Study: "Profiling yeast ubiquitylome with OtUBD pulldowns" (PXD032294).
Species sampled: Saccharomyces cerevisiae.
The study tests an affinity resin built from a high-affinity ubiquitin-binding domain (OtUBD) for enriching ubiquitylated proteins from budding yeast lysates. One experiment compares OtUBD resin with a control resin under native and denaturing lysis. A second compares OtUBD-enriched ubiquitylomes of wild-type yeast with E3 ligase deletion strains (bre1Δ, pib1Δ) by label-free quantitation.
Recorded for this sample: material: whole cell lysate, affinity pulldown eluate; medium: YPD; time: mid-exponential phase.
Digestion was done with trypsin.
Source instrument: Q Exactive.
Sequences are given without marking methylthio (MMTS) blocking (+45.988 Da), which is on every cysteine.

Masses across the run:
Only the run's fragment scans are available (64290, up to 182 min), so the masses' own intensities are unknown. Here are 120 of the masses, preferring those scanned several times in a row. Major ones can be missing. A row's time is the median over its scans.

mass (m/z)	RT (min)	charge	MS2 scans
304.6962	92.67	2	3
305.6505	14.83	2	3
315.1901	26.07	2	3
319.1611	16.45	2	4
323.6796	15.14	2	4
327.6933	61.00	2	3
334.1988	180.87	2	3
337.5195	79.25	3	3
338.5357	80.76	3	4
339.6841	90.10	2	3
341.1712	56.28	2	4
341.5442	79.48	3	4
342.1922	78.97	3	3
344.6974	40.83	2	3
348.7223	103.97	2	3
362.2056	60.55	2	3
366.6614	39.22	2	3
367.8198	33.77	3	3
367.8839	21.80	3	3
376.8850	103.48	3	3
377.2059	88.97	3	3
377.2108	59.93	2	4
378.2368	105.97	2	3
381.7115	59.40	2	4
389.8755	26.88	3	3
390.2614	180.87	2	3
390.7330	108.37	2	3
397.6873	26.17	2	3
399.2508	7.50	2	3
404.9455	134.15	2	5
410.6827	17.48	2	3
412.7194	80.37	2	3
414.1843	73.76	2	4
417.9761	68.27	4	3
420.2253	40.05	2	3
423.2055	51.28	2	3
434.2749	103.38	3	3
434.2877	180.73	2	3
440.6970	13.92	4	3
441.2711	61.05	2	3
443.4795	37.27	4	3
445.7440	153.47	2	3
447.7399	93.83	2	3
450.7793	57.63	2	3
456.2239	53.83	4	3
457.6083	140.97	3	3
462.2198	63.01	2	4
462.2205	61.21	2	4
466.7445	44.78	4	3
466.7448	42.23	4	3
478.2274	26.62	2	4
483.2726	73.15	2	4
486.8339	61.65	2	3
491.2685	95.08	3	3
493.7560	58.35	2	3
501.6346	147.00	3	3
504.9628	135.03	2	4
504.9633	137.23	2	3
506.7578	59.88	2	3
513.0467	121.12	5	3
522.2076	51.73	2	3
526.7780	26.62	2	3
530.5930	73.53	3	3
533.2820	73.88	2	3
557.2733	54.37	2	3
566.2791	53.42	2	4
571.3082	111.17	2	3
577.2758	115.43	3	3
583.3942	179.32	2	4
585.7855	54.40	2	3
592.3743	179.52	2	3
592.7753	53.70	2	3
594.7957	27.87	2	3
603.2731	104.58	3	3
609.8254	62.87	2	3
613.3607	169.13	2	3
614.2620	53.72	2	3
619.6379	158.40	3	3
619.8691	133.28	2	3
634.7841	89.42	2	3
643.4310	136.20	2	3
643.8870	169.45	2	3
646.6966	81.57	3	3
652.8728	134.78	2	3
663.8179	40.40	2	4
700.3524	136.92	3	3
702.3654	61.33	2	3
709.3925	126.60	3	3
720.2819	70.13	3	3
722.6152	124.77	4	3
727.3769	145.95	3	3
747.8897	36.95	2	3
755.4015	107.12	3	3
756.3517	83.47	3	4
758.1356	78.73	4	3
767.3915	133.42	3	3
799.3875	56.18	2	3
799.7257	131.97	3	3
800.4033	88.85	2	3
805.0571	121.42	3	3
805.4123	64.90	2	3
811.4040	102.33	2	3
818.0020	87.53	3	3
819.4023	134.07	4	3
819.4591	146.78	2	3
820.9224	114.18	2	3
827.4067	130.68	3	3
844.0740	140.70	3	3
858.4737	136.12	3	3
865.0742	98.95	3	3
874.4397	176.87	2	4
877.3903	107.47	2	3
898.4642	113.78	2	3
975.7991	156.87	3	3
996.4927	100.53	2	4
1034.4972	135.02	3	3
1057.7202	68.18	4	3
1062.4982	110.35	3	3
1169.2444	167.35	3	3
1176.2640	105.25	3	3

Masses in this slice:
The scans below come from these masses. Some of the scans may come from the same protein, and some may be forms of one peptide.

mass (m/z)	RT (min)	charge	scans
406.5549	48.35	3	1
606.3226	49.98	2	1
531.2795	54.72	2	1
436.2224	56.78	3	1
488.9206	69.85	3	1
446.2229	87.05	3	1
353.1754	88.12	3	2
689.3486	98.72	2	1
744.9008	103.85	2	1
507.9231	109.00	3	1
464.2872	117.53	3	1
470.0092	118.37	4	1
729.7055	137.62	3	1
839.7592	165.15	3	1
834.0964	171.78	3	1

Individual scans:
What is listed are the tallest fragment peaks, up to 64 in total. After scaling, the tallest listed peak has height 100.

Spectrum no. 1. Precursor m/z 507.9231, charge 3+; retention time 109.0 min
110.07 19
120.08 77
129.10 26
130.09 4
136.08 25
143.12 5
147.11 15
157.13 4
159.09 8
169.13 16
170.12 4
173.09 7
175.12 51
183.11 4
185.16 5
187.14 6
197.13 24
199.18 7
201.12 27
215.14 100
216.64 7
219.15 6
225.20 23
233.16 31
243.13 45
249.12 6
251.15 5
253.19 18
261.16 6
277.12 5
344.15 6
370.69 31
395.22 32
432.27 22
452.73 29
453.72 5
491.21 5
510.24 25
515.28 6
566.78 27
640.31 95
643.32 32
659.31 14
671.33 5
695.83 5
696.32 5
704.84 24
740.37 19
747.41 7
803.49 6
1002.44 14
Top candidate: LEFIDDIEDTRR
Probability: 0.99
Assignments:
215.14 a2
640.31 y10++
120.08 Imm-F
175.12 y1
243.13 b2
395.22 y6++
233.16 int FI-CO
452.73 y7++
566.78 y9++
510.24 y8++
704.84 y11++
432.27 y3
659.31 y5-NH3
1002.44 y8-NH3
216.64 y3++
261.16 int FI
344.15 int IDD
249.12 int EF-CO
696.32 y11-NH3++
277.12 int EF
695.83 y11-H2O++
491.21 int FIDD

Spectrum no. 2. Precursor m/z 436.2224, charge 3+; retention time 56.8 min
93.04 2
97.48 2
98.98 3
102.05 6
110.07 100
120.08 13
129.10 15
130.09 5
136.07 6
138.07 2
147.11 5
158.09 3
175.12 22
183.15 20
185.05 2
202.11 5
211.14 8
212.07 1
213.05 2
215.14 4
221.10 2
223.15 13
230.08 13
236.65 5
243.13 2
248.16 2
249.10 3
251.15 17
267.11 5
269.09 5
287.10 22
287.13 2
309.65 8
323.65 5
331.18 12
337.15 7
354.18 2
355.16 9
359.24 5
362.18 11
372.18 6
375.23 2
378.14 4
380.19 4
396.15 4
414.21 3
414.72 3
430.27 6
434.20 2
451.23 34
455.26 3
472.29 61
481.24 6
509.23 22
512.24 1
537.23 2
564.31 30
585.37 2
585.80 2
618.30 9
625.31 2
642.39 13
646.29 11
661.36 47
Top candidate: HLEEHPLFER
Probability: 0.99
Assignments:
110.07 Imm-H
661.36 y5
451.23 y3
564.31 y4
175.12 y1
509.23 b4
183.15 int PL-CO
251.15 b2
223.15 a2
120.08 Imm-F
331.18 y5++
646.29 b5
362.18 b3-H2O
618.30 a5
211.14 int PL
481.24 a4
372.18 b6++
102.05 Imm-E
267.11 int EH
323.65 b5++
378.14 int EEH-H2O
215.14 int LE-CO
396.15 int EEH
380.19 b3
249.10 int EH-H2O
158.09 y1-NH3
434.20 y3-NH3
243.13 int LE
287.13 y2-NH3

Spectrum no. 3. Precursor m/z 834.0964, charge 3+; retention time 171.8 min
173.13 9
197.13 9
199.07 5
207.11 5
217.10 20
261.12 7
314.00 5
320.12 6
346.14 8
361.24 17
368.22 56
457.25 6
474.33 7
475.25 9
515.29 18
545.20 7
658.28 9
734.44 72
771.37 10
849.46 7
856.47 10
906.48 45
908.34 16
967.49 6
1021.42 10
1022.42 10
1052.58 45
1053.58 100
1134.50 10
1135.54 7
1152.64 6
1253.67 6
Top candidate: FSEPSMNDLILTVFGDPYITLK
Probability: 0.99
Assignments:
1053.58 y9
734.44 y6
906.48 y8
217.10 b2-H2O
361.24 y3
908.34 b8
1022.42 b9 isotope
1134.50 b10
1021.42 b9
658.28 int PSMNDL
475.25 int PYIT
346.14 b3-H2O
849.46 y7
474.33 y4
261.12 int PY
545.20 int PSMND
1253.67 y11
1152.64 y10
320.12 int FGD
207.11 a2

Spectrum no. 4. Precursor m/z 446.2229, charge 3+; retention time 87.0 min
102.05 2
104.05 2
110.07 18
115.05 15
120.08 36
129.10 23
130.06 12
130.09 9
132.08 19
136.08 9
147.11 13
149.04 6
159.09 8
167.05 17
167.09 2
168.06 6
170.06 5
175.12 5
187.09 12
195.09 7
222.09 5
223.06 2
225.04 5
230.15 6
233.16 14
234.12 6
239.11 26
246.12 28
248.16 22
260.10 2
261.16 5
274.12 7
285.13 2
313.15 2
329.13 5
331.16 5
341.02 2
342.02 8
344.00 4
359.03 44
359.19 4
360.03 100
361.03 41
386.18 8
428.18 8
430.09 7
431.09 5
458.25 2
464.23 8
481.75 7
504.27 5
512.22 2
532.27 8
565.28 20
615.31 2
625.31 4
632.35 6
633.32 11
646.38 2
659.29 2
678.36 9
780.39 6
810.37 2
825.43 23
Top candidate: SWTHFITSETK
Probability: 0.99
Assignments:
120.08 Imm-F
246.12 a2
129.10 y1-H2O
825.43 y7
248.16 y2
565.28 y5
110.07 Imm-H
147.11 y1
130.09 y1-NH3
678.36 y6
464.23 y4
532.27 y9++
386.18 int THF
159.09 Imm-W
481.75 y8++
274.12 b2
230.15 y2-H2O
359.19 y3-H2O
625.31 y10++
102.05 Imm-E
512.22 b4
659.29 b5

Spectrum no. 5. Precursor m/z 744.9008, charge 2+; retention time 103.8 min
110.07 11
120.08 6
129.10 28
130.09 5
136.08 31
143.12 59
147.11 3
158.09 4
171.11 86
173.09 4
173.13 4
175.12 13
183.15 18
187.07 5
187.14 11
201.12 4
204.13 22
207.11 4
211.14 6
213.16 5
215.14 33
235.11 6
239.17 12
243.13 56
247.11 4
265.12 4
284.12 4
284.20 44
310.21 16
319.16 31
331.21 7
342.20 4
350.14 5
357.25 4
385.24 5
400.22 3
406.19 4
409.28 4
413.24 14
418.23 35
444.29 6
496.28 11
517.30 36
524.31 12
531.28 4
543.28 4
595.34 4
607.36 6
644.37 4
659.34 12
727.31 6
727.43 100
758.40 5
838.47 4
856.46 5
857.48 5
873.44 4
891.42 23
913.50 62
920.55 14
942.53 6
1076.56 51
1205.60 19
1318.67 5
Top candidate: AVLEYGEPIVVDGK
Probability: 0.99
Assignments:
727.43 y7
171.11 b2
913.50 y9
143.12 a2
243.13 int LE
1076.56 y10
284.20 b3
517.30 y5
418.23 y4
215.14 int LE-CO
136.08 Imm-Y
319.16 y3
129.10 y1-H2O
204.13 y2
1205.60 y11
183.15 int PI-CO
310.21 int PIV
413.24 b4
524.31 int PIVVD
211.14 int PI
385.24 a4
130.09 y1-NH3
213.16 int VL
187.07 int GE
350.14 int EYG
284.12 int GEP
406.19 int LEY
409.28 int PIVV
838.47 y8-H2O
342.20 int VLE
400.22 y4-H2O
147.11 y1

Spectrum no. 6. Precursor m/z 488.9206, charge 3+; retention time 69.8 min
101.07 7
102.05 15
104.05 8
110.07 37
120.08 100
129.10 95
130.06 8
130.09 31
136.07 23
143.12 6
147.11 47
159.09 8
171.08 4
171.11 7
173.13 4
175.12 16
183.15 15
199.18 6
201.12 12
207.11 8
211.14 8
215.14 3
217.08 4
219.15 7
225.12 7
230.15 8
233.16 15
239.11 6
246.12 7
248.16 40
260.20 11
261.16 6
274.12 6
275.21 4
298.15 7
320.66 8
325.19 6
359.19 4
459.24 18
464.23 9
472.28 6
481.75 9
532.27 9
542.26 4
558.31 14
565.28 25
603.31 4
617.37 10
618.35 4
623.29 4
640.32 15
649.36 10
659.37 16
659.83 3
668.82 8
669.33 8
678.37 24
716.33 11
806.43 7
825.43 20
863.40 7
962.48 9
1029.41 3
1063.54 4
Against scan 4, the neutral mass is about 128.09 Da heavier. Shared peaks include that scan's y1, y2, y4, y5, y6, y7, y8++ and y9++. Moved by the same mass: that scan's b4 to 640.32 (b5 here).
Top candidate: KSWTHFITSETK
Probability: 0.99
Assignments:
120.08 Imm-F
129.10 y1-H2O
147.11 y1
248.16 y2
110.07 Imm-H
130.09 y1-NH3
565.28 y5
678.37 y6
825.43 y7
640.32 b5
233.16 int FI-CO
102.05 Imm-E
464.23 y4
532.27 y9++
481.75 y8++
962.48 y8
320.66 b5++
230.15 y2-H2O
668.82 y11++
159.09 Imm-W
246.12 int SW-CO
239.11 int TH
274.12 int SW
261.16 int FI
217.08 int SE
623.29 b5-NH3
359.19 y3-H2O
1063.54 y9
659.83 b11++
215.14 int IT

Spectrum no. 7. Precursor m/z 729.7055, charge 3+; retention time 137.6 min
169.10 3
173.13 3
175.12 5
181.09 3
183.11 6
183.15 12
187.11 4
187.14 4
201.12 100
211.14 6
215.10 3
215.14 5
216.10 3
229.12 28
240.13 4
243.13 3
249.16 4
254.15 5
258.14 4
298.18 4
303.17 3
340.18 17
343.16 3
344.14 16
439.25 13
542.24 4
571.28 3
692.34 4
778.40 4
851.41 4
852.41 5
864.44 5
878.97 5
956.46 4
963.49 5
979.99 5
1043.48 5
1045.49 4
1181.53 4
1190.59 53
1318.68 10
Top candidate: DLDSPIEVKPEIGELEFEK
Probability: 0.90
Assignments:
201.12 a2
1190.59 y10
229.12 b2
340.18 int PIE
344.14 b3
439.25 int PIEV
183.15 int PI-CO
1318.68 y11
211.14 int PI
878.97 y15++
979.99 y17++
852.41 y7 isotope
215.14 int IE-CO
851.41 y7
258.14 y2-H2O
298.18 int SPI
243.13 int IE

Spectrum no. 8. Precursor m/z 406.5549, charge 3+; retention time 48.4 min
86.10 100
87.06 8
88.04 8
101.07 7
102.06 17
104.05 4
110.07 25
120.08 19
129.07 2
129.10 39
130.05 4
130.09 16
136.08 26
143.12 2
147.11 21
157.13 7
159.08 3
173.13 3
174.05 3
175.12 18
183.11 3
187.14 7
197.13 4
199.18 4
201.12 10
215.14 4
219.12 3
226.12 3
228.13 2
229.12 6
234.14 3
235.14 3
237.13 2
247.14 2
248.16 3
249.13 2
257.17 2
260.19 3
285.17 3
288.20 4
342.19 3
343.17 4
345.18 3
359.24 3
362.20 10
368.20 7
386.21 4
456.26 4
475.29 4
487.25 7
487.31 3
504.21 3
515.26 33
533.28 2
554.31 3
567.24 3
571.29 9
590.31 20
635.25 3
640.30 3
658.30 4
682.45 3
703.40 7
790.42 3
Top candidate: RGATEIDLNTK
Probability: 0.99
Assignments:
86.10 Imm-L/I
129.10 y1-H2O
515.26 b5
147.11 y1
590.31 y5
102.06 Imm-E
130.09 y1-NH3
201.12 int ID-CO
362.20 y3
87.06 Imm-N
88.04 Imm-D
368.20 b4-H2O
101.07 int GA-CO
703.40 y6
229.12 int ID
386.21 b4
475.29 y4
345.18 y3-NH3
285.17 b3
248.16 y2
228.13 int LN
249.13 b5-H2O++
257.17 a3
129.07 int GA

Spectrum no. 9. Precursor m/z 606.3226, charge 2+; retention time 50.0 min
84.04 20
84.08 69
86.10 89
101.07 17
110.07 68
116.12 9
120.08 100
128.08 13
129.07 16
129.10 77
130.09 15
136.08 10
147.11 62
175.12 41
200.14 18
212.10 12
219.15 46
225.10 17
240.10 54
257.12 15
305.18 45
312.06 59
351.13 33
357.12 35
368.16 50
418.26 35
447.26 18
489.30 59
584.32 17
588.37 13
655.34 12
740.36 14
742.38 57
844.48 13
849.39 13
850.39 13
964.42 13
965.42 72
Top candidate: (pyro)-QQQQQVALGTK
Probability: 0.99
Assignments:
86.10 Imm-L/I
129.10 y1-H2O
84.08 Imm-K-NH3
147.11 y1
489.30 y5
240.10 b2
368.16 b3
305.18 y3
418.26 y4
351.13 b3-NH3
84.04 a1
101.07 Imm-Q
130.09 y1-NH3
588.37 y6
844.48 y8
212.10 a2

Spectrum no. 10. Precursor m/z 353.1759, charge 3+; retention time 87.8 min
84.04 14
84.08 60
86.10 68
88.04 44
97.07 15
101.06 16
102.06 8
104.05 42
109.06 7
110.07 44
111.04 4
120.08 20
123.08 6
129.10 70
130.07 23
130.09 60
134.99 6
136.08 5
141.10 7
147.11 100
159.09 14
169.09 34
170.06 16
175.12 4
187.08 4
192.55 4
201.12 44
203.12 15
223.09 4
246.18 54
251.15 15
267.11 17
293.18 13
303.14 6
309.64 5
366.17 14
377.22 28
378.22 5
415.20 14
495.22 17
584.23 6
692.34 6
Top candidate: DLHEWMVK
Probability: 0.99
Assignments:
147.11 y1
129.10 y1-H2O
86.10 Imm-L/I
84.08 Imm-K-NH3
130.09 y1-NH3
246.18 y2
88.04 a1
201.12 a2
110.07 Imm-H
104.05 Imm-M
377.22 y3
495.22 b4
267.11 int HE
251.15 int LH
84.04 Imm-E-H2O
415.20 y6++
366.17 b3
159.09 Imm-W
102.06 Imm-E
692.34 y5
584.23 int HEWM

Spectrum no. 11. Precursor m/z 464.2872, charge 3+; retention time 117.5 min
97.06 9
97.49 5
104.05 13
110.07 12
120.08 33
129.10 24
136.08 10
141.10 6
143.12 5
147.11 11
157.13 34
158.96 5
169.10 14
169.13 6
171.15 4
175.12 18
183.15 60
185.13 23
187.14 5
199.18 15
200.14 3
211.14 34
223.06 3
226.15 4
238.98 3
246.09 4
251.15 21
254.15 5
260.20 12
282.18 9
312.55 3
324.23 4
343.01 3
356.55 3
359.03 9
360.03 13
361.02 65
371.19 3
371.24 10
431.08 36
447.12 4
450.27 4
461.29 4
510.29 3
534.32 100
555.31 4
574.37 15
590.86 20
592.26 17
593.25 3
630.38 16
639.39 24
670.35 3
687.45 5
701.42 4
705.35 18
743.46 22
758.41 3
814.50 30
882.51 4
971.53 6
Top candidate: LPLPAIVEINRR
Probability: 0.90
Assignments:
534.32 y9++
183.15 a2
211.14 b2
639.39 y11++
590.86 y10++
175.12 y1
630.38 y11-H2O++
282.18 int LPA
324.23 b3
882.51 y7-NH3
450.27 y7++
356.55 y9+++
510.29 int PAIVE

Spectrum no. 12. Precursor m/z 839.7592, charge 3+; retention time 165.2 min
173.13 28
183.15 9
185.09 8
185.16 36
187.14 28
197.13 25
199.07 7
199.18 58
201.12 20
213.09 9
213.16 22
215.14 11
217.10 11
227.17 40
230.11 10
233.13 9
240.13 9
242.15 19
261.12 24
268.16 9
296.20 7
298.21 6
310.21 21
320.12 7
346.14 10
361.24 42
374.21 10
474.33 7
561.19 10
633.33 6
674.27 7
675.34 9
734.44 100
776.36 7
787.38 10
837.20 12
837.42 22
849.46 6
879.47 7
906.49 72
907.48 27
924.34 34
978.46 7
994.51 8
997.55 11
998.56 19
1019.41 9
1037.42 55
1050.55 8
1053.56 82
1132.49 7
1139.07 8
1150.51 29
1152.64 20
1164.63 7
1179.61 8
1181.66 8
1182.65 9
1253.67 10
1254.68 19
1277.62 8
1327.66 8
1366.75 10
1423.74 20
Top candidate: FSEPSM(ox)NDLILTVFGDPYITLK selected as M+1
Probability: 0.99
Assignments:
734.44 y6
1053.56 y9
906.49 y8
199.18 int LI-CO
1037.42 b9
361.24 y3
227.17 int LI
924.34 b8
1150.51 b10
173.13 int TV-CO
187.14 int LT-CO
197.13 int LT-H2O
261.12 int PY
201.12 int TV
1152.64 y10
1254.68 y11 isotope
217.10 b2-H2O
215.14 int LT
1366.75 y12
1253.67 y11
561.19 int PSM(ox)ND
374.21 int PYI
346.14 b3-H2O
233.13 int PY-CO
213.09 int DP
1019.41 b9-H2O
185.09 int PS
1132.49 b10-H2O
474.33 y4
320.12 int FGD
849.46 y7

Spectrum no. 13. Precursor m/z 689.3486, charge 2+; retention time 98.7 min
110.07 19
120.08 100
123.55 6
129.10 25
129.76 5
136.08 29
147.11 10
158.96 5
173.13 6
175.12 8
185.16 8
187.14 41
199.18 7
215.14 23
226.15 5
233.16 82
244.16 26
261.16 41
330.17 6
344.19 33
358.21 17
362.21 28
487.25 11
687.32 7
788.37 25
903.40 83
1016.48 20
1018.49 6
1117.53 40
Top candidate: FLTIDVSDENPK
Probability: 0.99
Assignments:
120.08 Imm-F
903.40 y8
233.16 a2
261.16 b2
187.14 int LT-CO
1117.53 y10
344.19 b3-H2O
362.21 b3
244.16 y2
788.37 y7
129.10 y1-H2O
215.14 int LT
1016.48 y9
358.21 y3
487.25 y4
147.11 y1
330.17 int TID
226.15 y2-H2O

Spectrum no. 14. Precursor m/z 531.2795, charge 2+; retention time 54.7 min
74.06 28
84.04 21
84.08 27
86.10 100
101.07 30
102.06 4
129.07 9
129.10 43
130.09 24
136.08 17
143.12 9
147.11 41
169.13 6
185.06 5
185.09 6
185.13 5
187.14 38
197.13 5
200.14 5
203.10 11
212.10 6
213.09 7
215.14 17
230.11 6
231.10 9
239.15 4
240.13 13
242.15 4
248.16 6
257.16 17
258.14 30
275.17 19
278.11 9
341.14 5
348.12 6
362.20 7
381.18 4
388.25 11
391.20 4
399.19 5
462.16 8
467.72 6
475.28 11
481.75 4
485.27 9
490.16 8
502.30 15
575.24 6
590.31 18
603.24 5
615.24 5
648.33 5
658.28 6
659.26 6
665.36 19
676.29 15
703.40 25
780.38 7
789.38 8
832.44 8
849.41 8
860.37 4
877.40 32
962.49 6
Compared with scan 8, this peptide measures about 156.10 Da lighter. The peaks in common include that scan's y1, y2, y3, y4, y5 and y6. Shifted by that mass: that scan's b3 to 129.07 (b2 here), b4 to 230.11 (b3 here).
Top candidate: GATEIDLNTK
Probability: 0.99
Assignments:
86.10 Imm-L/I
129.10 y1-H2O
147.11 y1
101.07 a2
74.06 Imm-T
84.08 Imm-K-NH3
703.40 y6
130.09 y1-NH3
84.04 Imm-E-H2O
590.31 y5
475.28 y4
129.07 b2
832.44 y7
362.20 y3
230.11 b3
212.10 b3-H2O
248.16 y2
341.14 b4-H2O
102.06 Imm-E

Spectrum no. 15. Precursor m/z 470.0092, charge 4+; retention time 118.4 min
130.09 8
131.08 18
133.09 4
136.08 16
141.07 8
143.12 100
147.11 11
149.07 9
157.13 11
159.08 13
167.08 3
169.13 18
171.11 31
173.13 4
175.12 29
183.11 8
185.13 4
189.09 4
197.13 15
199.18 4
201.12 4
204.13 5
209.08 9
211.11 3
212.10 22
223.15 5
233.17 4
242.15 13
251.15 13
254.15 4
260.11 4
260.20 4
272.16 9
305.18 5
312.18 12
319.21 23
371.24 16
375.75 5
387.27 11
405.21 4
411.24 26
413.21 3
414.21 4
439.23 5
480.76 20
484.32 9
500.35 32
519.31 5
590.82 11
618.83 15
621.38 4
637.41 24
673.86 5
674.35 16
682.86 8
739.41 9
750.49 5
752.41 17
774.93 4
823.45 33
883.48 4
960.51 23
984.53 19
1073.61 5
Top candidate: GIASALQYLHANNIVHR
Probability: 0.99
Assignments:
143.12 a2
823.45 y7
171.11 b2
175.12 y1
411.24 y3
960.51 y8
480.76 y8++
131.08 int AS-CO
752.41 y6
674.35 y11-NH3++
136.08 Imm-Y
618.83 y10++
159.08 int AS
242.15 b3
251.15 int LH
312.18 y2
157.13 int IA-CO
739.41 y12++
272.16 int IAS
141.07 int AS-H2O
682.86 y11++
223.15 int LH-CO
405.21 int LQY
414.21 int YLH
254.15 int IAS-H2O
774.93 y13++
185.13 int IA

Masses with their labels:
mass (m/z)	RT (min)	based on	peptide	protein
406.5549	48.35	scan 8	RGATEIDLNTK	ADP1
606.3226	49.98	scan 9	(pyro)-QQQQQVALGTK	KIN2
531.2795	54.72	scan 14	GATEIDLNTK	ADP1
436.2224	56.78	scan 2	HLEEHPLFER	TRM8
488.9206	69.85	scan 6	KSWTHFITSETK	CKA2
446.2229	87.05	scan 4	SWTHFITSETK	CKA2
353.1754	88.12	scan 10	DLHEWMVK	TRM8
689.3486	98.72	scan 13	FLTIDVSDENPK	BUD2
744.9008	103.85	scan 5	AVLEYGEPIVVDGK	GPT2
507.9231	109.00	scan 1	LEFIDDIEDTRR	KIN2
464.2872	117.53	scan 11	LPLPAIVEINRR	GPT2
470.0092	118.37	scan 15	GIASALQYLHANNIVHR	KIN2
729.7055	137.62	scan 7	DLDSPIEVKPEIGELEFEK	BUD2
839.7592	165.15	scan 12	FSEPSM(ox)NDLILTVFGDPYITLK selected as M+1	ADP1
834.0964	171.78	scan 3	FSEPSMNDLILTVFGDPYITLK	ADP1

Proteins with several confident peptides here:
- Scans 1, 9 and 15: 3 peptides of Serine/threonine-protein kinase KIN2 (KIN2, P13186). These scans cover residues 231-247, 411-422 and 532-542 of its 1147 residues.
- Scans 2 and 10: 2 peptides of tRNA (guanine-N(7)-)-methyltransferase (TRM8, Q12009). These scans cover residues 223-240 of its 286 residues.
- Scans 3, 8, 12 and 14: 3 peptides of Probable ATP-dependent permease (ADP1, P25371). These scans cover residues 274-295 and 717-727 of its 1049 residues.
- Scans 4 and 6: 2 peptides of Casein kinase II subunit alpha' (CKA2, P19454). These scans cover residues 290-301 of its 339 residues.
- Scans 5 and 11: 2 peptides of Glycerol-3-phosphate O-acyltransferase 2 (GPT2, P36148). These scans cover residues 311-324 and 378-389 of its 743 residues.
- Scans 7 and 13: 2 peptides of Inhibitory regulator protein BUD2/CLA2 (BUD2, P33314). These scans cover residues 851-869 and 1018-1029 of its 1104 residues.